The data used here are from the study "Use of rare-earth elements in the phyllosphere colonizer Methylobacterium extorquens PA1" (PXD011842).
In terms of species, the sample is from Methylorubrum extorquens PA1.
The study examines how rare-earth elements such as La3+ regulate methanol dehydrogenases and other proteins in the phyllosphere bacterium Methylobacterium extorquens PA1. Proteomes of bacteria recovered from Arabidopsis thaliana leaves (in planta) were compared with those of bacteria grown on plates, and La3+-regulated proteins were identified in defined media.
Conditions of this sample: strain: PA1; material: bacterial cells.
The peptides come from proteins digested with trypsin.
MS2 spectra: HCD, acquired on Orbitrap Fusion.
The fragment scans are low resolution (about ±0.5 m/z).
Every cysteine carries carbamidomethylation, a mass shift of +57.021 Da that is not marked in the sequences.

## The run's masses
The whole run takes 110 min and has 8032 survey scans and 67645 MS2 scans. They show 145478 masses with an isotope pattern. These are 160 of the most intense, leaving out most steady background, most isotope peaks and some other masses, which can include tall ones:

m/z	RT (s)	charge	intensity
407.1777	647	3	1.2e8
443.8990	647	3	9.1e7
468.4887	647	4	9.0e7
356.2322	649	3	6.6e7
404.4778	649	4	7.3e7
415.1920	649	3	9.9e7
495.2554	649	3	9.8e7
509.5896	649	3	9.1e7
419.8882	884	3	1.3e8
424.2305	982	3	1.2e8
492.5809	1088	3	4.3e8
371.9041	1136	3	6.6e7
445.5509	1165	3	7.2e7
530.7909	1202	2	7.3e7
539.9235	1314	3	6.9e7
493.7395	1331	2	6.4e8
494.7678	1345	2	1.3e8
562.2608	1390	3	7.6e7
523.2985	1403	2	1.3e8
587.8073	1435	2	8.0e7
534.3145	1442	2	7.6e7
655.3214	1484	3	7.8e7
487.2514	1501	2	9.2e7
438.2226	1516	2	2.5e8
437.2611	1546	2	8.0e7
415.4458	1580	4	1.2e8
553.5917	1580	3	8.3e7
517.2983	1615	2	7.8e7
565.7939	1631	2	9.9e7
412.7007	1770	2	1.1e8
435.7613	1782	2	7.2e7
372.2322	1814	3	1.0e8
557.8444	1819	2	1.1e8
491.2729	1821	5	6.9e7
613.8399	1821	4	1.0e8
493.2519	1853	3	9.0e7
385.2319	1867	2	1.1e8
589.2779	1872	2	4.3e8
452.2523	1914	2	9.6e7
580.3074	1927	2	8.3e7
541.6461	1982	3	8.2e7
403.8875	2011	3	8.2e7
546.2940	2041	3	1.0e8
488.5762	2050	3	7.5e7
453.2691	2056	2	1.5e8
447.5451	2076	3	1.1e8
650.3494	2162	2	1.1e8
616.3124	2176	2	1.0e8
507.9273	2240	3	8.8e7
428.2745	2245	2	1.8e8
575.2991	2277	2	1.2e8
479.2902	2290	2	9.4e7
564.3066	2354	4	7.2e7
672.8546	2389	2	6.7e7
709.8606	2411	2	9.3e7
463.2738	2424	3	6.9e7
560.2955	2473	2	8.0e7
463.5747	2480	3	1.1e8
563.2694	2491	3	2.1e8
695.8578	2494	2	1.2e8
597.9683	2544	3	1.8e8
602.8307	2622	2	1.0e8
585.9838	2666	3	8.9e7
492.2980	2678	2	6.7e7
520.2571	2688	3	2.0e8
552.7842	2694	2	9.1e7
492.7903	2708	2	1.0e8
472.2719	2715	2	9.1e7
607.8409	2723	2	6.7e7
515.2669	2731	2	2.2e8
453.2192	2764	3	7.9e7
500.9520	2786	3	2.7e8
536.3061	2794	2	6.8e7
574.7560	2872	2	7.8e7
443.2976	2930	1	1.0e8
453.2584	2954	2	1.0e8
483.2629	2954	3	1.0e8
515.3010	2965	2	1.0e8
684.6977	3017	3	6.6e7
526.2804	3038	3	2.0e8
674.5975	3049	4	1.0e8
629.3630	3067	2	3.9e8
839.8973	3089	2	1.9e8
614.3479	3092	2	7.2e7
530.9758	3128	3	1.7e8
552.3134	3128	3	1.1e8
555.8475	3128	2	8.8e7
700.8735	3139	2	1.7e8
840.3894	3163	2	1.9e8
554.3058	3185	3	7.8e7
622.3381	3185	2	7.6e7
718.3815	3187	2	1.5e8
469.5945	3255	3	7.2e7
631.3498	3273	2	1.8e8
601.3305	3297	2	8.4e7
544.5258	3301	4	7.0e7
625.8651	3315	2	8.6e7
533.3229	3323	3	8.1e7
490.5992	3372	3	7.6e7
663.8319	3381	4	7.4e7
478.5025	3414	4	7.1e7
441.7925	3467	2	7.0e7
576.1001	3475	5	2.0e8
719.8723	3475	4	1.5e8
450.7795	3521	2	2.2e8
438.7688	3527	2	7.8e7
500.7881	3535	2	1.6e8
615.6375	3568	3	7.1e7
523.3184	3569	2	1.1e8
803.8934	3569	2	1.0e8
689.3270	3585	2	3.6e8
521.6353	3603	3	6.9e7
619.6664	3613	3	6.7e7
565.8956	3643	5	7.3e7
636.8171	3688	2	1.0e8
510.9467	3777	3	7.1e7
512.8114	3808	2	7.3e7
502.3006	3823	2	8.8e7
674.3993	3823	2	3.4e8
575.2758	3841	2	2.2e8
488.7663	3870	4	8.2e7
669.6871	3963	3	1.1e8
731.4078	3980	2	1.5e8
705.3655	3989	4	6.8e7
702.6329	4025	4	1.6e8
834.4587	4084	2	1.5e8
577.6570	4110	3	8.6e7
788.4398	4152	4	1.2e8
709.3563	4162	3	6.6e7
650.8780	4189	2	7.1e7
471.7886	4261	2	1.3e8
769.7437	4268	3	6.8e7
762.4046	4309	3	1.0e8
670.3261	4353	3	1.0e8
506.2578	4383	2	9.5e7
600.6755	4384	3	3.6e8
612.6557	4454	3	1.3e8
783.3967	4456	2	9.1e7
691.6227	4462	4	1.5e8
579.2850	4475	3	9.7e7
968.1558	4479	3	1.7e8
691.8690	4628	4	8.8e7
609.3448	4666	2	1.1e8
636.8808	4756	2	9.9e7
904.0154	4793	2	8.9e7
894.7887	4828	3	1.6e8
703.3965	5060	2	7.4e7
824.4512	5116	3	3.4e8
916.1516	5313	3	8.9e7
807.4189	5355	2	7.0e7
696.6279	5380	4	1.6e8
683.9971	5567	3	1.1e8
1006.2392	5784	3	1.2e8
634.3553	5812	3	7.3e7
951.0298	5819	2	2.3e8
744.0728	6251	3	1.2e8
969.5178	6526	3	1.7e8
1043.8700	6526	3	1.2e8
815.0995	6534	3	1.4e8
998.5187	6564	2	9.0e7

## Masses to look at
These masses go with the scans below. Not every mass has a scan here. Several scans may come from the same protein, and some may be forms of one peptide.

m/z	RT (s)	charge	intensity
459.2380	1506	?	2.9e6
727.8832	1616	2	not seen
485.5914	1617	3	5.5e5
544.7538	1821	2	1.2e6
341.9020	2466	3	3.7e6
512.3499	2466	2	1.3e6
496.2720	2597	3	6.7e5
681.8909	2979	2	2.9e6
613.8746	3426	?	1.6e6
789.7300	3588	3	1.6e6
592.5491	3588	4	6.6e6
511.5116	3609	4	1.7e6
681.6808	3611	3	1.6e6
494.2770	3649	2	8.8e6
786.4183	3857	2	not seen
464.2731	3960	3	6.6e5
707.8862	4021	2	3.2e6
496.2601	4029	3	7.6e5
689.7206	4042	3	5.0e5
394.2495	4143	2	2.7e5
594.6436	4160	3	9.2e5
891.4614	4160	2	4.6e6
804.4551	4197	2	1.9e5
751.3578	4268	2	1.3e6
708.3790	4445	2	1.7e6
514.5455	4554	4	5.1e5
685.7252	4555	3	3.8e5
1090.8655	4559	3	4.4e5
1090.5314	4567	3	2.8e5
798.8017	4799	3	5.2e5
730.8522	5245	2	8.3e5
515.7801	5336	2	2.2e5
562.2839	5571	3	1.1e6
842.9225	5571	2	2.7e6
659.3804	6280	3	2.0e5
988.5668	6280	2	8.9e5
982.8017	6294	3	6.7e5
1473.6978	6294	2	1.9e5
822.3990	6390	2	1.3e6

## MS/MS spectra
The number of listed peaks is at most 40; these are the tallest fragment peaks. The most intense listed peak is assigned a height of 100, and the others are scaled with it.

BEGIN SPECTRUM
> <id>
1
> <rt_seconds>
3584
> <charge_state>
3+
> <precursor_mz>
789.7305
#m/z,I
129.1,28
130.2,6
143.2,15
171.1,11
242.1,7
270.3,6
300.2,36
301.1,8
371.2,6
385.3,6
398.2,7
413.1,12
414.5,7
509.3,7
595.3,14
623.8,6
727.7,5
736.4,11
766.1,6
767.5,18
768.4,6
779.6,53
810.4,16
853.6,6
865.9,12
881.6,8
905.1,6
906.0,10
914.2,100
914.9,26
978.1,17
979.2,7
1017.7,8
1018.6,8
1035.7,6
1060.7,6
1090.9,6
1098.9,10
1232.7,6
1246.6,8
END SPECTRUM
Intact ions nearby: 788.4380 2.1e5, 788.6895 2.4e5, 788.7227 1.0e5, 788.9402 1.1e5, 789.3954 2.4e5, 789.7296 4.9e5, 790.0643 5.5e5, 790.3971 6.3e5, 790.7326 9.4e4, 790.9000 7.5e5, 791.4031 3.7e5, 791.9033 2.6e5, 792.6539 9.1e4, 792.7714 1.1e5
Putative peptide: AVELKPGDPTINDHLGDAYWR
Est. probability: 0.99
Protein: Tetratricopeptide TPR_2 repeat protein (TK0001_2633, A0A2N9APG1, Methylorubrum extorquens)
Assigned peaks: y16++ at 914.2, y13++ at 779.6, b3 at 300.2, y6 at 767.5, y17++ at 978.1, b8 at 810.4, a2 at 143.2, y4 at 595.3, b4 at 413.1, y15++ at 865.9, b2 at 171.1, y19++ at 1098.9, y10 at 1246.6, y8++ at 509.3, a4 at 385.3, y16-H2O++ at 905.1, y10++ at 623.8, y20+++ at 766.1, y6 M+1 at 768.4

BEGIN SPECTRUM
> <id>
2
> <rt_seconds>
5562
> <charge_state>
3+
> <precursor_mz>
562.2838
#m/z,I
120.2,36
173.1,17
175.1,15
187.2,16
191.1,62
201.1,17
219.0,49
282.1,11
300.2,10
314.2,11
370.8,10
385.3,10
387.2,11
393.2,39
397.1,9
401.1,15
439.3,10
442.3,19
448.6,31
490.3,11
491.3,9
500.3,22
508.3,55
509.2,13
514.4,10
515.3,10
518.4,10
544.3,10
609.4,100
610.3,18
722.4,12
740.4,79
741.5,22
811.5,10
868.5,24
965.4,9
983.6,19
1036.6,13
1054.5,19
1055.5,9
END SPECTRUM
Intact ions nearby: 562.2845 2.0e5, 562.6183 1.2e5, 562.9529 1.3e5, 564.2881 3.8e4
Putative peptide: AFVSLLADGAMTDAFR
Est. probability: 0.99
Protein: Tetratricopeptide TPR_2 repeat protein (TK0001_2633, A0A2N9APG1, Methylorubrum extorquens)
Assigned peaks: y5 at 609.4, y6 at 740.4, a2 at 191.1, y4 at 508.3, b2 at 219.0, y3 at 393.2, imm F at 120.2, y8 at 868.5, b5-H2O at 500.3, y6 M+1 at 741.5, y9 at 983.6, y10 at 1054.5, y5 M+1 at 610.3, b2-H2O at 201.1, y1 at 175.1, y4 M+1 at 509.2, y6-H2O at 722.4, b4-H2O at 387.2, y4-H2O or a5 at 490.3, b3-H2O at 300.2, y7 at 811.5, y6++ at 370.8, b5 at 518.4, y10 M+1 at 1055.5

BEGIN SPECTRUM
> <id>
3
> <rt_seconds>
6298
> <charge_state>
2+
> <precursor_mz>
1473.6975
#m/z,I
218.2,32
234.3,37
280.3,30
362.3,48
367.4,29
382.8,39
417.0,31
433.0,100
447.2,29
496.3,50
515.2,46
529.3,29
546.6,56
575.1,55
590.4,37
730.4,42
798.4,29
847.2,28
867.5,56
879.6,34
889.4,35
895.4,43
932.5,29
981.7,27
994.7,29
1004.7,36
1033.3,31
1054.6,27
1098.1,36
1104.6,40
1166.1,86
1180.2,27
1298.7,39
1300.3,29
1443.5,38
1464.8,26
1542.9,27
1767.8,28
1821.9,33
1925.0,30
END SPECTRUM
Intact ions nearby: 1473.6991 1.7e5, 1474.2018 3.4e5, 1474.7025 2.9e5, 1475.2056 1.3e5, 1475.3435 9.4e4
Putative peptide: ESSPLSEYEPAESLEGNFLSAYIAGASK
Est. probability: 0.90
Protein: Tetratricopeptide TPR_2 repeat protein (TK0001_2633, A0A2N9APG1, Methylorubrum extorquens)
Assigned peaks: y5 at 433.0, y6 at 546.6, y9 at 867.5, b5-H2O at 496.3, y4 at 362.3, b7 at 730.4, y13 at 1298.7, y2 at 234.3, y19 at 1925.0, y6-NH3 at 529.3, a9 at 994.7, precursor-H2O++ at 1464.8

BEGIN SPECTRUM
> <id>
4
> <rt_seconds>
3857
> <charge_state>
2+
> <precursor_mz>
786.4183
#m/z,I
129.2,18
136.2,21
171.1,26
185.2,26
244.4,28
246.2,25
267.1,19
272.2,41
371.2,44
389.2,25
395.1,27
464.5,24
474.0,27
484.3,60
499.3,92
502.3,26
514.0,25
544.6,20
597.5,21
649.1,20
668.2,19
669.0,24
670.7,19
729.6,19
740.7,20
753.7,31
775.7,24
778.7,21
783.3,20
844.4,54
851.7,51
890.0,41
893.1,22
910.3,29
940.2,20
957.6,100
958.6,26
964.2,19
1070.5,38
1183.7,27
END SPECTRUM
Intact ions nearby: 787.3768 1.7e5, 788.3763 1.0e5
Putative peptide: STTVLIIDDDPVQR
Est. probability: 0.99
Protein: DNA-binding transcriptional regulator NtrC (TK0001_3040, A0A2N9AQS1, Methylorubrum extorquens)
Assigned peaks: y8 at 957.6, y4 at 499.3, b5-H2O at 484.3, y7 at 844.4, b4-H2O at 371.2, b3-H2O at 272.2, y9 at 1070.5, y10 at 1183.7, b2-H2O at 171.1, b5 at 502.3, b4 at 389.2, b6-H2O at 597.5, y6 at 729.6

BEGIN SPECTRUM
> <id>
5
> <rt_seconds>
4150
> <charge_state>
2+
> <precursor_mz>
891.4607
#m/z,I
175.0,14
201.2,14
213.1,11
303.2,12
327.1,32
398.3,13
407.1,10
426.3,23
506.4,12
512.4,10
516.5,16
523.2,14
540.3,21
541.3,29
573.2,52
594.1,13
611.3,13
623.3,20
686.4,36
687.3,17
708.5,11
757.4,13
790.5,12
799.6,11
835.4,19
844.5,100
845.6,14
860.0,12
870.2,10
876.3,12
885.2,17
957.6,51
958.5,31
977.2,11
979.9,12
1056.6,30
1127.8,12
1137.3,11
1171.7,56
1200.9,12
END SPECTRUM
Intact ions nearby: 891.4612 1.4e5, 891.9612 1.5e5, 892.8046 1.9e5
Putative peptide: ANPDNVDVISALGNVQR
Est. probability: 0.99
Protein: Tetratricopeptide TPR_2 repeat protein (TK0001_2633, A0A2N9APG1, Methylorubrum extorquens)
Assigned peaks: y8 at 844.5, y11 at 1171.7, y5 at 573.2, y9 at 957.6, y6 at 686.4, y9 M+1 at 958.5, y10 at 1056.6, y6 M+1 at 687.3, y4 at 516.5, y1 at 175.0, y8 M+1 at 845.6, b6 at 611.3, b4 at 398.3, y7 at 757.4, y2 at 303.2, b7-H2O at 708.5, b5 at 512.4

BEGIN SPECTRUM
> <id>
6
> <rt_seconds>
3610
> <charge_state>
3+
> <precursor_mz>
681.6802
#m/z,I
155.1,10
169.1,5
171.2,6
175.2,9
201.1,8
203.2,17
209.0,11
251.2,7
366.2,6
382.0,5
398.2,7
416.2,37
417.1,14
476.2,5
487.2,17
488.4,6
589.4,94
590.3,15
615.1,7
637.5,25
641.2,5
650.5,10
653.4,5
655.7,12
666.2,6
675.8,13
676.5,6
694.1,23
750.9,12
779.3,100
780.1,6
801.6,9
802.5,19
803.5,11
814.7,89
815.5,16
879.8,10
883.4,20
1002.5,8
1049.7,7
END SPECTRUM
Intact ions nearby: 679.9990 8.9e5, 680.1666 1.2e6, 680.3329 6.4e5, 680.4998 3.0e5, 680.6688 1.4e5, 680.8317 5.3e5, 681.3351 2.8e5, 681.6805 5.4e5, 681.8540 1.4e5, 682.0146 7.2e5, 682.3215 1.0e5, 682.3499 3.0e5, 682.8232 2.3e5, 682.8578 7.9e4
Putative peptide: DYHAGLIASVIGDRAEAER
Est. probability: 0.90
Protein: Tetratricopeptide TPR_2 repeat protein (TK0001_2633, A0A2N9APG1, Methylorubrum extorquens)
Assigned peaks: y15++ at 779.3, y17+++ at 589.4, y16++ at 814.7, b3 at 416.2, y12++ at 637.5, y13++ at 694.1, y17++ at 883.4, b4 at 487.2, b3 M+1 at 417.1, precursor-H2O+++ at 675.8, y14++ at 750.9, b3++ at 209.0, y1 at 175.2, b3-H2O at 398.2, a2 at 251.2, y6++ at 366.2

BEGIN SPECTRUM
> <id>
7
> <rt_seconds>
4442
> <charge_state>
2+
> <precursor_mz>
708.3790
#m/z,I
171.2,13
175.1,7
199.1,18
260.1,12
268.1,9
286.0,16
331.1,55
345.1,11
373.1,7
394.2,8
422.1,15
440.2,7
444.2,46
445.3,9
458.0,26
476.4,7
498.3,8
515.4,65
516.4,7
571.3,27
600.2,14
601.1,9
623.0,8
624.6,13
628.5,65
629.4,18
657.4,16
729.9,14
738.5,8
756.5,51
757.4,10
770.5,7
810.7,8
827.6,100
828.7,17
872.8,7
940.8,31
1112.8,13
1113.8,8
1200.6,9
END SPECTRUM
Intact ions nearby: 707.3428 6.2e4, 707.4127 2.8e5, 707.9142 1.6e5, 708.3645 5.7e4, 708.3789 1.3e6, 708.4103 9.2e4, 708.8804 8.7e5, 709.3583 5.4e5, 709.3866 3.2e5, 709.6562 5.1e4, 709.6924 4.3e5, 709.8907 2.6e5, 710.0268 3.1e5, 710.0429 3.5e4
Putative peptide: ESSN[Deamidated]GLAQLALGVR
Est. probability: 0.98
Protein: Tetratricopeptide TPR_2 repeat protein (TK0001_2633, A0A2N9APG1, Methylorubrum extorquens)
Assigned peaks: y8 at 827.6, y6 at 628.5, y5 at 515.4, y3 at 331.1, y7 at 756.5, y4 at 444.2, y9 at 940.8, b6-H2O at 571.3, b5-H2O at 458.0, b2-H2O at 199.1, y6 M+1 at 629.4, y8 M+1 at 828.7, b3-H2O at 286.0, y12++ at 600.2, y11 at 1112.8, y7 M+1 at 757.4, y4 M+1 at 445.3, y8-NH3 at 810.7, y11 M+1 at 1113.8, y5-NH3 at 498.3, y7-H2O at 738.5, y5 M+1 at 516.4, y1 at 175.1, b5 at 476.4, b8-H2O at 770.5

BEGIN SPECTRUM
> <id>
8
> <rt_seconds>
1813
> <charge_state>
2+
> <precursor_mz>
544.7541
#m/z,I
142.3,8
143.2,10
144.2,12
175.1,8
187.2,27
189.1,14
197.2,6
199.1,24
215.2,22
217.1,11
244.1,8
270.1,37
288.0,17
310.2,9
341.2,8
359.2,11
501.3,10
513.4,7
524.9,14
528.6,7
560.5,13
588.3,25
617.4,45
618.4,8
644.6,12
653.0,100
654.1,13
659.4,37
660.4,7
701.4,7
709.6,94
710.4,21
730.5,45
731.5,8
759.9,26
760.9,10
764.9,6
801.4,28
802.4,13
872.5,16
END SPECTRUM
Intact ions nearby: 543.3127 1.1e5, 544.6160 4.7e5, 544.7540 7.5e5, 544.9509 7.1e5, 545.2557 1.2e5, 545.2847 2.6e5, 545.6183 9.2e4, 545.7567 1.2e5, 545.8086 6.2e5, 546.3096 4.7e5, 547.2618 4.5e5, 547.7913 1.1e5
Putative peptide: DTAAAASYYR
Est. probability: 0.99
Protein: Tetratricopeptide TPR_2 repeat protein (TK0001_2633, A0A2N9APG1, Methylorubrum extorquens)
Assigned peaks: y6 at 730.5, b3-H2O at 270.1, y5 at 659.4, y7 at 801.4, y4 or b7 at 588.3, b2-H2O at 199.1, b3 at 288.0, y8 at 872.5, a2 at 189.1, y7 M+1 at 802.4, b2 at 217.1, b4 at 359.2, y3 at 501.3, y6 M+1 at 731.5, y1 at 175.1, b4-H2O at 341.2, y5 M+1 at 660.4

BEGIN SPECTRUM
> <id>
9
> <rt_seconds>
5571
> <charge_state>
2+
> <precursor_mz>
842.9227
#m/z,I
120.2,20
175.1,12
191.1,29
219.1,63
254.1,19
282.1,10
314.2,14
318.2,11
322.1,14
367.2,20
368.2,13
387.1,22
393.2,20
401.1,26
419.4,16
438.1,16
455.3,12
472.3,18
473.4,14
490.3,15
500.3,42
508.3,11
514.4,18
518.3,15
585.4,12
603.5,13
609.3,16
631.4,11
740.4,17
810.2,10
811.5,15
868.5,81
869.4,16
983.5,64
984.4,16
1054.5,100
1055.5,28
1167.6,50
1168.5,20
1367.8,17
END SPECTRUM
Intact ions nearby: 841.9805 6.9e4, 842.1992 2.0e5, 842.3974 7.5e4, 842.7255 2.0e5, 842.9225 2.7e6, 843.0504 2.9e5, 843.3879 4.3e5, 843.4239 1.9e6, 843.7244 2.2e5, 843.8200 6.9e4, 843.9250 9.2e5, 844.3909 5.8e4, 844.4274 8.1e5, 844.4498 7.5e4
Same neutral mass as scan 2, at another charge and at about the same time. The peaks in common include scan 2's y3, y4, y5, y6, y7, y8, y9 and y10.
Putative peptide: AFVSLLADGAMTDAFR
Est. probability: 0.99
Protein: Tetratricopeptide TPR_2 repeat protein (TK0001_2633, A0A2N9APG1, Methylorubrum extorquens)
Assigned peaks: y10 at 1054.5, y8 at 868.5, y9 at 983.5, b2 at 219.1, y11 at 1167.6, b5-H2O at 500.3, a2 at 191.1, y10 M+1 at 1055.5, b4-H2O at 387.1, y3 at 393.2, imm F at 120.2, y11 M+1 at 1168.5, y6 at 740.4, y13 at 1367.8, y9 M+1 at 984.4, y5 at 609.3, y8 M+1 at 869.4, y4-H2O or a5 at 490.3, y7 at 811.5, b5 at 518.3, a6 at 603.5, y1 at 175.1, y4 at 508.3, b3 at 318.2, b6 at 631.4

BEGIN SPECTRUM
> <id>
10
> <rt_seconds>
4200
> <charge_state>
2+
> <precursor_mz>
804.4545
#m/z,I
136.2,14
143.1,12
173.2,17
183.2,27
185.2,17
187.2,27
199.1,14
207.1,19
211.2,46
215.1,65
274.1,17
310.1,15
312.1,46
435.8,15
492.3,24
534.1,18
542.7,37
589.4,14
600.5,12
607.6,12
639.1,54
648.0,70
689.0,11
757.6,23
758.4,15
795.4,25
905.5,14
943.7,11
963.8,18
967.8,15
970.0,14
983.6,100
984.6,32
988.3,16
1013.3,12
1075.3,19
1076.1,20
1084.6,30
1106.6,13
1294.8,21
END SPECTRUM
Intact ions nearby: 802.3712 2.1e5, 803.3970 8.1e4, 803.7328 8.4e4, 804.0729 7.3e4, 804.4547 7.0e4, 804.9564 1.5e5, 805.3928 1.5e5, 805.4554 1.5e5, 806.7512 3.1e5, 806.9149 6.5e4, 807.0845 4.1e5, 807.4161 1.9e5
Putative peptide: TLVPLTPEPITAAER
Est. probability: 0.85
Protein: Phospholipase D (KEC54_00295, A0AAX3WI39, Methylorubrum extorquens)
Assigned peaks: y9 at 983.6, y12++ at 648.0, b2 at 215.1, y12-H2O++ at 639.1, y10++ at 542.7, y9 M+1 at 984.6, y10 at 1084.6, a2 at 187.2, precursor-H2O++ at 795.4, y9++ at 492.3, y7 at 757.6, y12 at 1294.8, y10-H2O++ at 534.1, y7 M+1 at 758.4, b6-H2O at 607.6

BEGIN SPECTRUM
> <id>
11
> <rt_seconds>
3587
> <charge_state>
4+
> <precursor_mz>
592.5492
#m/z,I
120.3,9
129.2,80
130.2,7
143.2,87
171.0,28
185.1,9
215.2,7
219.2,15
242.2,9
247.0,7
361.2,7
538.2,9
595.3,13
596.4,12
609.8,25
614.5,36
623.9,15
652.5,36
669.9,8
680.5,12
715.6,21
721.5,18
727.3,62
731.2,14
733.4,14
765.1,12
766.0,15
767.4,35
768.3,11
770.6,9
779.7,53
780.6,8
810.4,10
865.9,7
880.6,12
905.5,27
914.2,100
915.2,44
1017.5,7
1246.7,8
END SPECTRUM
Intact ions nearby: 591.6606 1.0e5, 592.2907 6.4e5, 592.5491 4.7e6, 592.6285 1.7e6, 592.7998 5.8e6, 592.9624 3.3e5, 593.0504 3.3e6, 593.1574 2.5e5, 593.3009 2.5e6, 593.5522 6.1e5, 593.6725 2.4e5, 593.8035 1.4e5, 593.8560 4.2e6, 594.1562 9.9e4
The same neutral mass as scan 1, at another charge and at about the same time. Recurring here: that scan's y4, y6, y10, y10++, y13++, y15++, y16++ and y20+++.
Putative peptide: AVELKPGDPTINDHLGDAYWR
Est. probability: 0.99
Protein: Tetratricopeptide TPR_2 repeat protein (TK0001_2633, A0A2N9APG1, Methylorubrum extorquens)
Assigned peaks: y16++ at 914.2, a2 at 143.2, y13++ at 779.7, y17+++ at 652.5, y6 at 767.4, b2 at 171.0, y20+++ at 766.0, y10++ at 623.9, y12++ at 731.2, y19+++ at 733.4, y4 at 595.3, y7 at 880.6, y11++ at 680.5, y6 M+1 at 768.3, b8 at 810.4, y13-H2O++ at 770.6, b19+++ at 669.9, y10 at 1246.7, y15++ at 865.9, y8 at 1017.5, y2 at 361.2

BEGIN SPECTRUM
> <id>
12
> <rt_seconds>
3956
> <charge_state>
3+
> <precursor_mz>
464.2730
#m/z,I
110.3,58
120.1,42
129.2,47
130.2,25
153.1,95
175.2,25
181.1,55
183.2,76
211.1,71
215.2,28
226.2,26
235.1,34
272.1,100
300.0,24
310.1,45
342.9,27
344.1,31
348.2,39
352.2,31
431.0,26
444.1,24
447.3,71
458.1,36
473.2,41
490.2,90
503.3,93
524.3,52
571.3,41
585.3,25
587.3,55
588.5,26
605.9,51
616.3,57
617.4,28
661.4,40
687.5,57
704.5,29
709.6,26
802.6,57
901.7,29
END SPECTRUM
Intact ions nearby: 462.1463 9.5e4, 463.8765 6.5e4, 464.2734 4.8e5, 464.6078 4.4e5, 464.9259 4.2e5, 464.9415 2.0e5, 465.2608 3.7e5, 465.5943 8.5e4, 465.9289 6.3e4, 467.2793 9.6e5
Putative peptide: [Carbamyl]-HPLVVDALDKLK
Est. probability: 0.80
Protein: Tetratricopeptide TPR_2 repeat protein (TK0001_2633, A0A2N9APG1, Methylorubrum extorquens), if the peptide is right
Assigned peaks: a1 at 153.1, y4 at 503.3, b4 at 490.2, y6 at 687.5, y7 at 802.6, y5 at 616.3, b1 at 181.1, y11++ at 605.9, b5-H2O at 571.3, y6++ at 344.1, b6 at 704.5, y8 at 901.7, y5 M+1 at 617.4

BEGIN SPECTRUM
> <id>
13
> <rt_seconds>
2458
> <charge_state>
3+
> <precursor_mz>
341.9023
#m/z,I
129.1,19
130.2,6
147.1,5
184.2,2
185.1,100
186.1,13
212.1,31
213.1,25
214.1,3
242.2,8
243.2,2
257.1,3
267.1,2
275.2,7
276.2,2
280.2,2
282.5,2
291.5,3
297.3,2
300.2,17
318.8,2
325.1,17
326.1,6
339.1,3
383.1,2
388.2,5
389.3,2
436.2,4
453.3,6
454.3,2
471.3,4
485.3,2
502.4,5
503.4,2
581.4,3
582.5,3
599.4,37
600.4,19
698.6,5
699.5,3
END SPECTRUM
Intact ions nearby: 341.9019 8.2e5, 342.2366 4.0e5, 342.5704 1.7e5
Putative peptide: LVIVPNLKK
Est. probability: 0.99
Protein: 4-aminobutyrate aminotransferase (BK022_07610, A0A1S1P7B8, Methylorubrum extorquens)
Assigned peaks: a2 at 185.1, y5 at 599.4, y1-H2O at 129.1, y5 M+1 at 600.4, y5++ at 300.2, y2 at 275.2, y6 at 698.6, y4 at 502.4, y3 at 388.2, y1 at 147.1, y2-H2O at 257.1, y4 M+1 at 503.4, b6++ at 318.8, y3 M+1 at 389.3

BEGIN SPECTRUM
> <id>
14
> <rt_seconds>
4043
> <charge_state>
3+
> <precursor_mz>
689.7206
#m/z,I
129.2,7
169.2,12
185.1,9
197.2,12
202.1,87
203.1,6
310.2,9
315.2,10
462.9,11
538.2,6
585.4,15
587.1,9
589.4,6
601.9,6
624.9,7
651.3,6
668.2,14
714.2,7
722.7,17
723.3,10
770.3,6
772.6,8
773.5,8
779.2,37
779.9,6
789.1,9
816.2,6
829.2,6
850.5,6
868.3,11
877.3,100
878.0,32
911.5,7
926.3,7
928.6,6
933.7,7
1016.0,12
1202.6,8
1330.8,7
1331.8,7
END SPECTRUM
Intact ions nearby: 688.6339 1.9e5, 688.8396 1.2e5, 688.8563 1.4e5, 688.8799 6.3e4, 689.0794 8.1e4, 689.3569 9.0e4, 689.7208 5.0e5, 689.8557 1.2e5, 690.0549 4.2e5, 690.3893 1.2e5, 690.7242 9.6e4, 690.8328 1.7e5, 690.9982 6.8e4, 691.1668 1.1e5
Putative peptide: SNIPVLIEGESGVGKEVLAR
Est. probability: 0.99
Protein: DNA-binding transcriptional regulator NtrC (TK0001_3040, A0A2N9AQS1, Methylorubrum extorquens)
Assigned peaks: y17++ at 877.3, b2 at 202.1, y15++ at 779.2, y14++ at 722.7, y17+++ at 585.4, b14-H2O++ at 668.2, y17-H2O++ at 868.3, b3 at 315.2, y5 at 587.1, b2-NH3 at 185.1, y7 at 772.6, y13 at 1330.8, y18++ at 933.7, y13 M+1 at 1331.8, y9 at 928.6

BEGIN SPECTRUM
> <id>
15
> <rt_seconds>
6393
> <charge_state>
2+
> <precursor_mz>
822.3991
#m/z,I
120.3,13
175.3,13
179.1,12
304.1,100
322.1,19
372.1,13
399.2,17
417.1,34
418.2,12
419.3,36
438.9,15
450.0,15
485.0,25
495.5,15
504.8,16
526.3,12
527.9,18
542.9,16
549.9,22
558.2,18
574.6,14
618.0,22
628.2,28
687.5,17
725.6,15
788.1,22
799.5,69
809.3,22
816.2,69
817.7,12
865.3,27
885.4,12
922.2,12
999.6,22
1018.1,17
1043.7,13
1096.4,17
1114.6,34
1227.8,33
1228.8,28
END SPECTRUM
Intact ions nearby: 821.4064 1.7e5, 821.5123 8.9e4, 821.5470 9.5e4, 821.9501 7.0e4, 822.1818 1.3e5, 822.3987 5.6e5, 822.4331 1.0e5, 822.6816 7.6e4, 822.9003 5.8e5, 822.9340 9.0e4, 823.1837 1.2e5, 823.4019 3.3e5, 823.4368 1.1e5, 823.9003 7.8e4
Putative peptide: DGMIIDSLGWAYFR
Est. probability: 0.99
Protein: Tetratricopeptide TPR_2 repeat protein (TK0001_2633, A0A2N9APG1, Methylorubrum extorquens)
Assigned peaks: b3 at 304.1, y6 at 799.5, b4 at 417.1, y9 at 1114.6, y10 at 1227.8, y10 M+1 at 1228.8, y8 at 999.6, y2 at 322.1, y9++ at 558.2, b4-H2O at 399.2, imm F at 120.3, y1 at 175.3, b4 M+1 at 418.2

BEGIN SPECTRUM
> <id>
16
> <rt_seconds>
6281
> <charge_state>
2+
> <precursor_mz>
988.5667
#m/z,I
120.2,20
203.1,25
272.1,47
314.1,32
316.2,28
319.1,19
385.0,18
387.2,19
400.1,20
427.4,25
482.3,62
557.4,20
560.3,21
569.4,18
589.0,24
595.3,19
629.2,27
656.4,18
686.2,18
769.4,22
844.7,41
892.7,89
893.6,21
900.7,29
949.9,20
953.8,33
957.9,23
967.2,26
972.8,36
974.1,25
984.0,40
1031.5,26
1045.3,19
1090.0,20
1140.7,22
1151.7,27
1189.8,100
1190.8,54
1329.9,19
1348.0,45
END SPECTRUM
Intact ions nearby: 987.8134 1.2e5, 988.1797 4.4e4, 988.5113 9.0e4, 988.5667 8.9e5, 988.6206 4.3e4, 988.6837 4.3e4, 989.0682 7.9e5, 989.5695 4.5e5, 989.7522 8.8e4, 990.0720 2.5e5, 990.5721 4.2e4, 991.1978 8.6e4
Putative peptide: AMLAELGTPSIPSLLPIPR
Est. probability: 0.99
Protein: NAD(P)H-dependent oxidoreductase (KEC54_13350, A0AAX3WPH6, Methylorubrum extorquens)
Assigned peaks: y11 at 1189.8, y8 at 892.7, y4 at 482.3, y11 M+1 at 1190.8, y2 at 272.1, y13 at 1348.0, b3 at 316.2, b6 at 629.2, b2 at 203.1, b8-H2O at 769.4, y8 M+1 at 893.6, y5 at 595.3, b4 at 387.2, y13-H2O at 1329.9, b7 at 686.2, y3 at 385.0

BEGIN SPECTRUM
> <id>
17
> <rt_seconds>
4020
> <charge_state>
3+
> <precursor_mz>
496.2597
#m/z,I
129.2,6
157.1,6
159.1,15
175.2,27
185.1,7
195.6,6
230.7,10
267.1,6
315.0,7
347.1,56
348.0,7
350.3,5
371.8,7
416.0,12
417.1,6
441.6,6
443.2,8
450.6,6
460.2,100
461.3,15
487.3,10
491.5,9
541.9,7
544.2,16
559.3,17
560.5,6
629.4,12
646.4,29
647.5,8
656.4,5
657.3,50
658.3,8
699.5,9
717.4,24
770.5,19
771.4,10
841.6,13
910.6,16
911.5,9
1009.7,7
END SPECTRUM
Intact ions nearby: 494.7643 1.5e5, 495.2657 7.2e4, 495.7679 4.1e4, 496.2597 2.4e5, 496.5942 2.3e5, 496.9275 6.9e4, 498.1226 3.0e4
Compared with scan 6, this peptide measures about 556.26 Da lighter. Shared peaks include scan 6's b4 and y1. Moved by the same mass, divided by the ion's charge: that scan's y13++ to 416.0 (y8++ here).
Putative peptide: DYHAGLIASVIGDR
Est. probability: 0.99
Protein: Tetratricopeptide TPR_2 repeat protein (TK0001_2633, A0A2N9APG1, Methylorubrum extorquens)
Assigned peaks: y4 at 460.2, y3 at 347.1, b6 at 657.3, y6 at 646.4, y1 at 175.2, y7 at 717.4, b7 at 770.5, y5 at 559.3, b5 at 544.2, y4 M+1 at 461.3, y8++ at 416.0, y4++ at 230.7, b4 at 487.3, b7 M+1 at 771.4, y6 M+1 at 647.5, b6 M+1 at 658.3, y4-NH3 at 443.2, y1-H2O at 157.1, y5 M+1 at 560.5, y7-H2O++ at 350.3

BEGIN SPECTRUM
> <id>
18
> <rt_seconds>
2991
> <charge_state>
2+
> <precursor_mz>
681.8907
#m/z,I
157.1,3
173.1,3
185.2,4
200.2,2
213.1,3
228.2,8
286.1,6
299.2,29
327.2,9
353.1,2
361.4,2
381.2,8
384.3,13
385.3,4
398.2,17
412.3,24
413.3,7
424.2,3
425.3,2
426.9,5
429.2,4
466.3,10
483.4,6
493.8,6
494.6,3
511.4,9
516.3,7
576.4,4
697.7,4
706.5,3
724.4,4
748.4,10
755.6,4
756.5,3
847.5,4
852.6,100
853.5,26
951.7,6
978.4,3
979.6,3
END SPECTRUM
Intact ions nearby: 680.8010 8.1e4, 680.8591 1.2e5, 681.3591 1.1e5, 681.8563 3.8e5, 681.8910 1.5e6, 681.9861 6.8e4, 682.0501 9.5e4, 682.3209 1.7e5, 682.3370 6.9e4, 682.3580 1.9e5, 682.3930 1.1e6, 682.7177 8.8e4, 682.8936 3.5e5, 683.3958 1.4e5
Putative peptide: ALNLVPPTQPNAK
Est. probability: 0.99
Protein: Tetratricopeptide TPR_2 repeat protein (TK0001_2633, A0A2N9APG1, Methylorubrum extorquens)
Assigned peaks: y8 at 852.6, b3 at 299.2, y8 M+1 at 853.5, b4 at 412.3, a4 at 384.3, b5 at 511.4, b4 M+1 at 413.3, a5 at 483.4, y9 at 951.7, y8++ at 426.9, y7 at 755.6, b2 at 185.2, y4 at 429.2, a2 at 157.1, y7 M+1 at 756.5, y2-H2O at 200.2

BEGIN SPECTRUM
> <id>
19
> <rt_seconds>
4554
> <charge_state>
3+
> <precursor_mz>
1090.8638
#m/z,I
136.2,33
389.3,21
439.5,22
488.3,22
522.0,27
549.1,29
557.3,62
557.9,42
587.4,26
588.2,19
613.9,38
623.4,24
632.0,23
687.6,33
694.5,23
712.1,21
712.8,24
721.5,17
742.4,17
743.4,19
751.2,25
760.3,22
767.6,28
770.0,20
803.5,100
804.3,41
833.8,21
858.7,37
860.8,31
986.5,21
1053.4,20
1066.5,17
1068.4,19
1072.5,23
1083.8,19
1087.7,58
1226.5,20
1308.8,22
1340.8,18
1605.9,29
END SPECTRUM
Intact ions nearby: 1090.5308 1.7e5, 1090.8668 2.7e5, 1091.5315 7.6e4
Putative peptide: CPNKDAEVQAIFYQPNSGYTGADGVVVEIK at M+1
Est. probability: 0.85
Protein: 4-aminobutyrate aminotransferase (BK022_07610, A0A1S1P7B8, Methylorubrum extorquens)
Assigned peaks: y16++ at 803.5, b10++ at 557.3, y11 at 1087.7, b11++ at 613.9, y8 at 858.7, imm Y at 136.2, b12++ at 687.6, y16 at 1605.9, b9++ at 522.0, y5 at 587.4, y4 at 488.3, y10 at 986.5, y3 at 389.3, b11 at 1226.5, y7 at 743.4

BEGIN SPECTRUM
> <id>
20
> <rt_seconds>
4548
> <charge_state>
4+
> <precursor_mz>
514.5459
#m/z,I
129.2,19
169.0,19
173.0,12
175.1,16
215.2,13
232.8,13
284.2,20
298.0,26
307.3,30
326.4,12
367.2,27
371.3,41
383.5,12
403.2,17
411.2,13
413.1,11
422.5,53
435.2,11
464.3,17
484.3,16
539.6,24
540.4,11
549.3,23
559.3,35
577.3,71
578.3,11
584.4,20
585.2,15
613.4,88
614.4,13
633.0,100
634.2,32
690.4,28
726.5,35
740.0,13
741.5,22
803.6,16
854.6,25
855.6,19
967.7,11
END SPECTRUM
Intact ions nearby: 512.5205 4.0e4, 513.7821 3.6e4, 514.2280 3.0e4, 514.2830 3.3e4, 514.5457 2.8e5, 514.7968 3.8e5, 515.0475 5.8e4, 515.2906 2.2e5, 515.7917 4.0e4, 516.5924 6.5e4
Putative peptide: GHTAPLVDPAELKLPLLDR
Est. probability: 0.99
Protein: NAD(P)H-dependent oxidoreductase (KEC54_13350, A0AAX3WPH6, Methylorubrum extorquens)
Assigned peaks: y11++ at 633.0, y5 at 613.4, b6 at 577.3, y11+++ at 422.5, b6-H2O at 559.3, y6 at 726.5, y5++ at 307.3, y12++ at 690.4, b4 at 367.2, y7 at 854.6, a6 or y9++ at 549.3, y10++ at 584.4, b5 at 464.3, y3 at 403.2, y8++ at 484.3, y1 at 175.1, y5 M+1 at 614.4, b5++ at 232.8, y13++ at 740.0, b6 M+1 at 578.3, y8 at 967.7

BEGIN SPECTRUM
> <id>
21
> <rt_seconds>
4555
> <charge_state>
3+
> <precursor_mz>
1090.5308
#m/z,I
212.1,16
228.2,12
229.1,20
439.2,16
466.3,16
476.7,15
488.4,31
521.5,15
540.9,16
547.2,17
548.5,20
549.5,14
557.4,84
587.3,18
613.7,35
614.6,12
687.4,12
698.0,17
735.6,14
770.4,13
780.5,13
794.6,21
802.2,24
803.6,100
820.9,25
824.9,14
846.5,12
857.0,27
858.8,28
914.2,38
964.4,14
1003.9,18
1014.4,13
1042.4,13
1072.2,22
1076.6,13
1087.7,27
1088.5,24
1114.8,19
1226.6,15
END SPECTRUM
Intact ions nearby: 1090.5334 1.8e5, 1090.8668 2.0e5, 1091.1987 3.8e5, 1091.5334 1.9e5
Putative peptide: CPNKDAEVQAIFYQPNSGYTGADGVVVEIK
Est. probability: 0.90
Protein: 4-aminobutyrate aminotransferase (BK022_07610, A0A1S1P7B8, Methylorubrum extorquens)
Assigned peaks: y16++ at 803.6, b10++ at 557.4, b8 at 914.2, b11++ at 613.7, y4 at 488.4, y8 or y17-H2O++ at 858.8, y11 at 1087.7, y16-H2O++ at 794.6, y21++ at 1114.8, y5 or a5 at 587.3, y14++ at 698.0, b11 at 1226.6, b9 at 1042.4, b12++ at 687.4

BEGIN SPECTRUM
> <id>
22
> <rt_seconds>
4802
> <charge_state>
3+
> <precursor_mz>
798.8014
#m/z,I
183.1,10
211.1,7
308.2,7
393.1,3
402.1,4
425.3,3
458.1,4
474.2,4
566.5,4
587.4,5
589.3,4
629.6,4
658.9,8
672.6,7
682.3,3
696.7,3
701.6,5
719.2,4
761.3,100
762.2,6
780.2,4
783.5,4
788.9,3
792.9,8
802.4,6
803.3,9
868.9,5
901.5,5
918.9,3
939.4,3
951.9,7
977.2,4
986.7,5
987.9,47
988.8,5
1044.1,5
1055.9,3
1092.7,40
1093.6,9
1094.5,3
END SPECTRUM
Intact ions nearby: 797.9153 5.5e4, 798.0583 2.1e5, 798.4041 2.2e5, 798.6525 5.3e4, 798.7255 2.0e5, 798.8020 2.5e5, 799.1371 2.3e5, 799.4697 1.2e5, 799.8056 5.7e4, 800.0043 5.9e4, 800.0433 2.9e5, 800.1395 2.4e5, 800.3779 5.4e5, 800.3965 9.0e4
Putative peptide: IPPLPTQAALPAGGLEPVREIVR
Est. probability: 0.90
Protein: DNA-binding transcriptional regulator NtrC (TK0001_3040, A0A2N9AQS1, Methylorubrum extorquens)
Assigned peaks: y22+++ at 761.3, y19++ at 987.9, y21++ at 1092.7, a2 at 183.1, b17-H2O++ at 803.3, b2 at 211.1, b3 at 308.2, y5 at 672.6, y20++ at 1044.1, y18++ at 939.4

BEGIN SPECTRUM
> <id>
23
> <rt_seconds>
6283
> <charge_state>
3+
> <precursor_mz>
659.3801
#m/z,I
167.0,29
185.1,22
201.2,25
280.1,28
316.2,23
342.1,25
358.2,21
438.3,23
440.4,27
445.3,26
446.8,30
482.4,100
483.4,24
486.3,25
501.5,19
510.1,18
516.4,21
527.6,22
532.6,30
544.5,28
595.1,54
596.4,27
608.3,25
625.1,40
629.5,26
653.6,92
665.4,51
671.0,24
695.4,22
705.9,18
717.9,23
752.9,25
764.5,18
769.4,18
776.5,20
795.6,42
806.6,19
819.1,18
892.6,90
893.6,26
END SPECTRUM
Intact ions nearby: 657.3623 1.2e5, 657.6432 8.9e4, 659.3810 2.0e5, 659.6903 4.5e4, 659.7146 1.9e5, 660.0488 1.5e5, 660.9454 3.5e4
The same neutral mass as scan 16, at another charge and at about the same time. Recurring here: scan 16's b3, b6, y4 and y8.
Putative peptide: AMLAELGTPSIPSLLPIPR
Est. probability: 0.90
Protein: NAD(P)H-dependent oxidoreductase (KEC54_13350, A0AAX3WPH6, Methylorubrum extorquens)
Assigned peaks: y4 at 482.4, precursor-H2O+++ at 653.6, y8 at 892.6, y11++ at 595.1, y7 at 795.6, y8++ at 446.8, b6 at 629.5, y8 M+1 at 893.6, b10++ at 486.3, y4 M+1 at 483.4, b3 at 316.2, b5 at 516.4, b8-H2O at 769.4

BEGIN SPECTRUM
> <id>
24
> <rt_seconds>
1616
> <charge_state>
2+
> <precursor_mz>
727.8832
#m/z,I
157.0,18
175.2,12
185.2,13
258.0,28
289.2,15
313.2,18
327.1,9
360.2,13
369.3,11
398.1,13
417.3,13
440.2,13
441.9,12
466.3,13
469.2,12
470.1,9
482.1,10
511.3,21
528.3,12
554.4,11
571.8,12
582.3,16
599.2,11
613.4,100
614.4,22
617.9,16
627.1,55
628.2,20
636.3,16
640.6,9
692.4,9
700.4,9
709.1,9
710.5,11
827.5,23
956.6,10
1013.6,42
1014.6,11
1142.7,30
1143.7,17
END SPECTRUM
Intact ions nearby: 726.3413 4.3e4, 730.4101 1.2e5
Putative peptide: ALQEGEVDPVGGKR
Est. probability: 0.99
Protein: DNA-binding transcriptional regulator NtrC (TK0001_3040, A0A2N9AQS1, Methylorubrum extorquens)
Assigned peaks: y6 at 613.4, y12-H2O++ at 627.1, y10 at 1013.6, y11 at 1142.7, y8 at 827.5, y6 M+1 at 614.4, b3 at 313.2, y11 M+1 at 1143.7, y4 at 417.3, y3 at 360.2, b2 at 185.2, y11++ at 571.8, y1 at 175.2, y10 M+1 at 1014.6, y7-H2O or b7-NH3 at 710.5, y9 at 956.6, y13++ at 692.4

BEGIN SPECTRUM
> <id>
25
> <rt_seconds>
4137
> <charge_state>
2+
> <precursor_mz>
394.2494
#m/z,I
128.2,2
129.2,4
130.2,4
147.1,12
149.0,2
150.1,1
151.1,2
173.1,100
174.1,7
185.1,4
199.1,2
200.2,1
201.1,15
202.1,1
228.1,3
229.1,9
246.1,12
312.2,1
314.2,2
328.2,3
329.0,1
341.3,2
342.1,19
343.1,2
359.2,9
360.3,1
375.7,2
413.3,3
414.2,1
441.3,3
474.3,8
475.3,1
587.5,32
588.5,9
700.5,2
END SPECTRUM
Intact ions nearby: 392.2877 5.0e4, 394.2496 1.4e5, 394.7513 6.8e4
Putative peptide: SLLDLVK
Est. probability: 0.95
Protein: DNA-binding transcriptional regulator NtrC (TK0001_3040, A0A2N9AQS1, Methylorubrum extorquens)
Assigned peaks: a2 at 173.1, y5 at 587.5, b2 at 201.1, y1 at 147.1, y2 at 246.1, y3 at 359.2, y5 M+1 at 588.5, y4 at 474.3, y1-NH3 at 130.2, y1-H2O at 129.2, y2-H2O at 228.1, y4 M+1 at 475.3, y3 M+1 at 360.3

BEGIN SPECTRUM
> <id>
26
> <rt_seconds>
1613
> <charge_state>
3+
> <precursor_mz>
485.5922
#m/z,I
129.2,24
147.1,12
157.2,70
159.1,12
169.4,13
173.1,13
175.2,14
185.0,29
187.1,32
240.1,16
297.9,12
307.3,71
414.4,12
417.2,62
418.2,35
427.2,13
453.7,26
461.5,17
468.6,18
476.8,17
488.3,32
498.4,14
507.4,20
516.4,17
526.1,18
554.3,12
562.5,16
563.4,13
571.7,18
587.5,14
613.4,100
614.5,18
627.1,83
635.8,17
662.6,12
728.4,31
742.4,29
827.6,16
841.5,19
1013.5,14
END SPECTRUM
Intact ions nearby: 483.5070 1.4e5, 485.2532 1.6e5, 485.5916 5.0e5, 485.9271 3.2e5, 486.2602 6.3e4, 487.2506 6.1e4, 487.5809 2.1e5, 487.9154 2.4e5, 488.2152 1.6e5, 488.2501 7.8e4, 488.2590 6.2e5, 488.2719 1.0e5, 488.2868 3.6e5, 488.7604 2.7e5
The same neutral mass as scan 24, in a different charge state and at about the same time. Recurring here: scan 24's b2, y1, y4, y6, y8, y10 and y11++.
Putative peptide: ALQEGEVDPVGGKR
Est. probability: 0.99
Protein: DNA-binding transcriptional regulator NtrC (TK0001_3040, A0A2N9AQS1, Methylorubrum extorquens)
Assigned peaks: y6 at 613.4, y12-H2O++ at 627.1, y6++ at 307.3, a2 or y1-H2O at 157.2, y4 at 417.2, y7 at 728.4, b2 at 185.0, y10++ at 507.4, y6 M+1 at 614.5, y11++ at 571.7, y5 at 516.4, y12++ at 635.8, b9-H2O++ at 461.5, y8 at 827.6, y1 at 175.2, y10 at 1013.5, y5-H2O or y10-H2O++ at 498.4, y8++ at 414.4

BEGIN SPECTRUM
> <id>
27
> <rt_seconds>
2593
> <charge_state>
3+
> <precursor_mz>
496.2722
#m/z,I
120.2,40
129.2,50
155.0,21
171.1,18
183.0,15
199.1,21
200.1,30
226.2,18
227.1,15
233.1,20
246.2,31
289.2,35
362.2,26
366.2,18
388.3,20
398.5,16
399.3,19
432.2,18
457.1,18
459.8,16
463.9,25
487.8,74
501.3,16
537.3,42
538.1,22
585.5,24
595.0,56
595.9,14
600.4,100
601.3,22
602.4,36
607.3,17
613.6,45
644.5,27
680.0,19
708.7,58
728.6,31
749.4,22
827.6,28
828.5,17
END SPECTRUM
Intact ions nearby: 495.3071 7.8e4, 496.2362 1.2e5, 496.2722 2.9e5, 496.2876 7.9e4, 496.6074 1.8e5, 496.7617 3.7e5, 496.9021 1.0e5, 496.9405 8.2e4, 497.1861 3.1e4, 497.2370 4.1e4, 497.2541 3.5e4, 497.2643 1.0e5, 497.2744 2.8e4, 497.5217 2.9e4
Putative peptide: AGAVDFVVKPAGAER
Est. probability: 0.99
Protein: DNA-binding transcriptional regulator NtrC (TK0001_3040, A0A2N9AQS1, Methylorubrum extorquens)
Assigned peaks: y6 at 600.4, y14++ at 708.7, y11++ at 595.0, b2 at 129.2, y10++ at 537.3, imm F at 120.2, y7 at 728.6, b3 at 200.1, y8 at 827.6, y12++ at 644.5, y9++ at 463.9, y6 M+1 at 601.3, y13++ at 680.0, y4 at 432.2, y8 M+1 at 828.5

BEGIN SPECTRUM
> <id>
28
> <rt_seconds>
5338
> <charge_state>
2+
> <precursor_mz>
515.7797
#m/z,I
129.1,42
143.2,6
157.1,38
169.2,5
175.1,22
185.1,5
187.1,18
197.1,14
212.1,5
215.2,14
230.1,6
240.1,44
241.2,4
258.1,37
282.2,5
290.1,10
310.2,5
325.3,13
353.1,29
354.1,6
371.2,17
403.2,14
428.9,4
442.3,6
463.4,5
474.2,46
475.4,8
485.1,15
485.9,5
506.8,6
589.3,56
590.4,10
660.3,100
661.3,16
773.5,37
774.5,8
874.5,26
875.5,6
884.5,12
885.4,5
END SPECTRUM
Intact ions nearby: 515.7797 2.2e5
Putative peptide: [Carbamyl]-LTLADALDR
Est. probability: 0.90
Protein: Tetratricopeptide TPR_2 repeat protein (TK0001_2633, A0A2N9APG1, Methylorubrum extorquens)
Assigned peaks: y6 at 660.3, y5 at 589.3, y4 at 474.2, b2-H2O at 240.1, a1 at 129.1, b1 at 157.1, b2 at 258.1, y7 at 773.5, b3-H2O at 353.1, y8 at 874.5, y1 at 175.1, b3 at 371.2, y6 M+1 at 661.3, y3 at 403.2, y2 at 290.1, y5 M+1 at 590.4, y7 M+1 at 774.5, y4 M+1 at 475.4, a2 at 230.1, y8 M+1 at 875.5, b4 at 442.3, precursor-H2O++ at 506.8, b3-H2O M+1 at 354.1

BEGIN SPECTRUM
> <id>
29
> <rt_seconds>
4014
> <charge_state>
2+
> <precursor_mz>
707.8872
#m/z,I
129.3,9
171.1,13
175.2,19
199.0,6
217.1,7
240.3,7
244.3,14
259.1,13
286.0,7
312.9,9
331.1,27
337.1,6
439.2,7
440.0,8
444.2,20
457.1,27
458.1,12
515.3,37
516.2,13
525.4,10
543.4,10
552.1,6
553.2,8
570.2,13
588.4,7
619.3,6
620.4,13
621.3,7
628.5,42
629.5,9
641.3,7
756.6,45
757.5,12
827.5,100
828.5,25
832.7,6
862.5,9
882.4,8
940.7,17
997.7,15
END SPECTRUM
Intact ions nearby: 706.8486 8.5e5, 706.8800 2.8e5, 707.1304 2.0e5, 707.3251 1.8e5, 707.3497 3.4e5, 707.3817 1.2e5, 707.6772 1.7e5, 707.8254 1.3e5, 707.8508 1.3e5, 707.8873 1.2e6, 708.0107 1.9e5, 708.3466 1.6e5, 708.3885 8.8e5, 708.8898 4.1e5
Compared with scan 7, the neutral mass is about 0.98 Da lighter. Recurring here: scan 7's y1, y3, y4, y5, y6, y7, y8 and y9.
Putative peptide: ESSNGLAQLALGVR
Est. probability: 0.99
Protein: Tetratricopeptide TPR_2 repeat protein (TK0001_2633, A0A2N9APG1, Methylorubrum extorquens)
Assigned peaks: y8 at 827.5, y7 at 756.6, y6 at 628.5, y5 at 515.3, y3 at 331.1, b5-H2O at 457.1, y8 M+1 at 828.5, y4 at 444.2, y1 at 175.2, y9 at 940.7, y10 at 997.7, y5 M+1 at 516.2, b6-H2O at 570.2, y7 M+1 at 757.5, y6 M+1 at 629.5, b9-H2O at 882.4, b3-H2O at 286.0, b7-H2O at 641.3, b2 at 217.1, b6 at 588.4, b2-H2O at 199.0

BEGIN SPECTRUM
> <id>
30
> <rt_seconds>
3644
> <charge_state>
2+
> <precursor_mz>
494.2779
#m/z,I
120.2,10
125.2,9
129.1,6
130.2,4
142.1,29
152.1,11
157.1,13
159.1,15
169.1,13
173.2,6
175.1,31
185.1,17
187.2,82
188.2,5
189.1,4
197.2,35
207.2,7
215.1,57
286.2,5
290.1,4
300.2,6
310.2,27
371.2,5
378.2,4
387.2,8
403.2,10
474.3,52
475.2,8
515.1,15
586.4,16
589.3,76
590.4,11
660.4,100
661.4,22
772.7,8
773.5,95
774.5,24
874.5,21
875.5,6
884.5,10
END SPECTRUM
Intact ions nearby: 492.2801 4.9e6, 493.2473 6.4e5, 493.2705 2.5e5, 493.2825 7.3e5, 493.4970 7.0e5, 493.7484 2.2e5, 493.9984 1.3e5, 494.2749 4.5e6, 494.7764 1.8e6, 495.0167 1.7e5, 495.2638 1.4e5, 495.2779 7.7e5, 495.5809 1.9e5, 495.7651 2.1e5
Relative to scan 28, this peptide measures about 43.00 Da lighter. Recurring here: scan 28's y1, y2, y3, y4, y5, y6, y7 and y8. Shifted by that mass: scan 28's b2 to 215.1.
Putative peptide: LTLADALDR
Est. probability: 0.99
Protein: Tetratricopeptide TPR_2 repeat protein (TK0001_2633, A0A2N9APG1, Methylorubrum extorquens)
Assigned peaks: y6 at 660.4, y7 at 773.5, a2 at 187.2, y5 at 589.3, b2 at 215.1, y4 at 474.3, b2-H2O at 197.2, y1 at 175.1, b3-H2O at 310.2, y7 M+1 at 774.5, y6 M+1 at 661.4, y8 at 874.5, y1-H2O at 157.1, y5 M+1 at 590.4, y3 at 403.2, y7++ at 387.2, y4 M+1 at 475.2, y8 M+1 at 875.5, a3 at 300.2, a4 at 371.2, y5-H2O++ at 286.2, y2 at 290.1, y7-H2O++ at 378.2

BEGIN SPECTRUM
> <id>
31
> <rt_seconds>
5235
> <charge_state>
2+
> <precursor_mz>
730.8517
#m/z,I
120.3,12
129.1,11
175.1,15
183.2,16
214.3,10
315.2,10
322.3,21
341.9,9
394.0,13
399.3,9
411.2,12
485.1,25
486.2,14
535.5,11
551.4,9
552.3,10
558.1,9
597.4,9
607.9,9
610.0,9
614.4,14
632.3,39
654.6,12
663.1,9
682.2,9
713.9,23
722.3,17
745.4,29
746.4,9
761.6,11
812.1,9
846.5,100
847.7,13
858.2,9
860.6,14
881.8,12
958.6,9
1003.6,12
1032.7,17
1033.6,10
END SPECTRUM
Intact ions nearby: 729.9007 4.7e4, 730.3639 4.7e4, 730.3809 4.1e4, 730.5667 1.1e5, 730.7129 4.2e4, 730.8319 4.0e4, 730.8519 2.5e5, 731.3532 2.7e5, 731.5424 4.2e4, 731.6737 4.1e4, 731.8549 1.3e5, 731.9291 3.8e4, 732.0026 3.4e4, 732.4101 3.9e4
Putative peptide: EANNWTLFYFR
Est. probability: 0.99
Protein: Tetratricopeptide TPR_2 repeat protein (TK0001_2633, A0A2N9APG1, Methylorubrum extorquens)
Assigned peaks: y6 at 846.5, y4 at 632.3, y5 at 745.4, y3 at 485.1, y2 at 322.3, y7 at 1032.7, y1 at 175.1, y4-H2O at 614.4, y6 M+1 at 847.7, b4-H2O at 411.2, y7 M+1 at 1033.6, b3 at 315.2, y5 M+1 at 746.4

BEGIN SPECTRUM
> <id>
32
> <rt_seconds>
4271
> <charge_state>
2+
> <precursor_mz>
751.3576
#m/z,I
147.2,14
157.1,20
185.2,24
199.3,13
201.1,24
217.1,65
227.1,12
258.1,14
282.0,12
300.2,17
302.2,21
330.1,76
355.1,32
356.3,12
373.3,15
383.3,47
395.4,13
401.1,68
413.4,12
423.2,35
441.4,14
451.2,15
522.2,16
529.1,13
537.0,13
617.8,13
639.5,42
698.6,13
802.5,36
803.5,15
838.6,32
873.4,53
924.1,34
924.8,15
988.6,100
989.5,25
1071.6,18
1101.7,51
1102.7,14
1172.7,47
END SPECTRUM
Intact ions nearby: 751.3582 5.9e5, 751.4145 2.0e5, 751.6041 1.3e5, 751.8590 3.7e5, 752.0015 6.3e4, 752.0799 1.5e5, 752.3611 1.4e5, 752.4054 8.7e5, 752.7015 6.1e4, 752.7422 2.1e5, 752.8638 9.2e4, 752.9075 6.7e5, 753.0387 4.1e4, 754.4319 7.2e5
Putative peptide: TDLAIDAYSEFEK
Est. probability: 0.99
Protein: Tetratricopeptide TPR_2 repeat protein (TK0001_2633, A0A2N9APG1, Methylorubrum extorquens)
Assigned peaks: y8 at 988.6, b3 at 330.1, b4 at 401.1, b2 at 217.1, y7 at 873.4, y9 at 1101.7, y10 at 1172.7, b4-H2O at 383.3, y5 at 639.5, y6 at 802.5, y3 at 423.2, y8 M+1 at 989.5, a3 at 302.2, y6 M+1 at 803.5, a4 at 373.3, y9 M+1 at 1102.7, y1 at 147.2, b2-H2O at 199.3

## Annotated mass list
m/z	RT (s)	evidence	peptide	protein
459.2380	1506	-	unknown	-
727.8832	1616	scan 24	ALQEGEVDPVGGKR	DNA-binding transcriptional regulator NtrC (A0A2N9AQS1)
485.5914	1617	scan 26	ALQEGEVDPVGGKR	DNA-binding transcriptional regulator NtrC (A0A2N9AQS1)
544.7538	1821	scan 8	DTAAAASYYR	Tetratricopeptide TPR_2 repeat protein (A0A2N9APG1)
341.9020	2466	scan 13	LVIVPNLKK	4-aminobutyrate aminotransferase (A0A1S1P7B8)
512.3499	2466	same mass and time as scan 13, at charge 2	LVIVPNLKK	4-aminobutyrate aminotransferase (A0A1S1P7B8)
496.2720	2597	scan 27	AGAVDFVVKPAGAER	DNA-binding transcriptional regulator NtrC (A0A2N9AQS1)
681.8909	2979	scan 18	ALNLVPPTQPNAK	Tetratricopeptide TPR_2 repeat protein (A0A2N9APG1)
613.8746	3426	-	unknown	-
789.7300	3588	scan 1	AVELKPGDPTINDHLGDAYWR	Tetratricopeptide TPR_2 repeat protein (A0A2N9APG1)
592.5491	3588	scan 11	AVELKPGDPTINDHLGDAYWR	Tetratricopeptide TPR_2 repeat protein (A0A2N9APG1)
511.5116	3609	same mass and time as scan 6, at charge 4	DYHAGLIASVIGDRAEAER	Tetratricopeptide TPR_2 repeat protein (A0A2N9APG1)
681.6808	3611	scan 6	DYHAGLIASVIGDRAEAER	Tetratricopeptide TPR_2 repeat protein (A0A2N9APG1)
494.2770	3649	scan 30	LTLADALDR	Tetratricopeptide TPR_2 repeat protein (A0A2N9APG1)
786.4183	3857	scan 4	STTVLIIDDDPVQR	DNA-binding transcriptional regulator NtrC (A0A2N9AQS1)
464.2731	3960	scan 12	[Carbamyl]-HPLVVDALDKLK (uncertain)	Tetratricopeptide TPR_2 repeat protein (A0A2N9APG1), if the peptide is right
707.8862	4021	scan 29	ESSNGLAQLALGVR	Tetratricopeptide TPR_2 repeat protein (A0A2N9APG1)
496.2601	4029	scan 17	DYHAGLIASVIGDR	Tetratricopeptide TPR_2 repeat protein (A0A2N9APG1)
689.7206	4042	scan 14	SNIPVLIEGESGVGKEVLAR	DNA-binding transcriptional regulator NtrC (A0A2N9AQS1)
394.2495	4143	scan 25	SLLDLVK	DNA-binding transcriptional regulator NtrC (A0A2N9AQS1)
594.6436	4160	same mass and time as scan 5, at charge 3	ANPDNVDVISALGNVQR	Tetratricopeptide TPR_2 repeat protein (A0A2N9APG1)
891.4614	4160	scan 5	ANPDNVDVISALGNVQR	Tetratricopeptide TPR_2 repeat protein (A0A2N9APG1)
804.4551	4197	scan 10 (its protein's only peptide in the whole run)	TLVPLTPEPITAAER	Phospholipase D (A0AAX3WI39) (rests on one peptide)
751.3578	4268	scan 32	TDLAIDAYSEFEK	Tetratricopeptide TPR_2 repeat protein (A0A2N9APG1)
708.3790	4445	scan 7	ESSN[Deamidated]GLAQLALGVR	Tetratricopeptide TPR_2 repeat protein (A0A2N9APG1)
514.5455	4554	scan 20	GHTAPLVDPAELKLPLLDR	NAD(P)H-dependent oxidoreductase (A0AAX3WPH6)
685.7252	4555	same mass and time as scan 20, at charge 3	GHTAPLVDPAELKLPLLDR	NAD(P)H-dependent oxidoreductase (A0AAX3WPH6)
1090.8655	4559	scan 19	CPNKDAEVQAIFYQPNSGYTGADGVVVEIK at M+1	4-aminobutyrate aminotransferase (A0A1S1P7B8)
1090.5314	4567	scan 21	CPNKDAEVQAIFYQPNSGYTGADGVVVEIK	4-aminobutyrate aminotransferase (A0A1S1P7B8)
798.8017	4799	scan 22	IPPLPTQAALPAGGLEPVREIVR	DNA-binding transcriptional regulator NtrC (A0A2N9AQS1)
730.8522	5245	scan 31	EANNWTLFYFR	Tetratricopeptide TPR_2 repeat protein (A0A2N9APG1)
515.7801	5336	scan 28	[Carbamyl]-LTLADALDR	Tetratricopeptide TPR_2 repeat protein (A0A2N9APG1)
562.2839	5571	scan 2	AFVSLLADGAMTDAFR	Tetratricopeptide TPR_2 repeat protein (A0A2N9APG1)
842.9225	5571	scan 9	AFVSLLADGAMTDAFR	Tetratricopeptide TPR_2 repeat protein (A0A2N9APG1)
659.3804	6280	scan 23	AMLAELGTPSIPSLLPIPR	NAD(P)H-dependent oxidoreductase (A0AAX3WPH6)
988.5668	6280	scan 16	AMLAELGTPSIPSLLPIPR	NAD(P)H-dependent oxidoreductase (A0AAX3WPH6)
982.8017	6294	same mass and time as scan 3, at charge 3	ESSPLSEYEPAESLEGNFLSAYIAGASK	Tetratricopeptide TPR_2 repeat protein (A0A2N9APG1)
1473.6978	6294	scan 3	ESSPLSEYEPAESLEGNFLSAYIAGASK	Tetratricopeptide TPR_2 repeat protein (A0A2N9APG1)
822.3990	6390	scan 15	DGMIIDSLGWAYFR	Tetratricopeptide TPR_2 repeat protein (A0A2N9APG1)

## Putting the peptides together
- Scans 1, 2, 3, 5, 6, 7, 8, 9, 11, 15, 17, 18, 28, 29, 30, 31 and 32: 13 peptides of Tetratricopeptide TPR_2 repeat protein (TK0001_2633, A0A2N9APG1, Methylorubrum extorquens). These scans cover residues 36-73, 89-104, 113-126, 188-206, 235-247, 318-326, 377-393, 417-427, 447-459, 494-507 and 521-541 of its 633 residues. Scan 12 may belong here too.
- Scans 4, 14, 22, 24, 25, 26 and 27: 6 peptides of DNA-binding transcriptional regulator NtrC (TK0001_3040, A0A2N9AQS1, Methylorubrum extorquens). These scans cover residues 2-15, 97-111, 165-184, 260-273, 288-294 and 400-422 of its 496 residues.
- Scans 13, 19 and 21: 2 peptides of 4-aminobutyrate aminotransferase (BK022_07610, A0A1S1P7B8, Methylorubrum extorquens). These scans cover residues 53-61 and 97-126 of its 157 residues.
- Scans 16, 20 and 23: 2 peptides of NAD(P)H-dependent oxidoreductase (KEC54_13350, A0AAX3WPH6, Methylorubrum extorquens). These scans cover residues 33-51 and 130-148 of its 192 residues.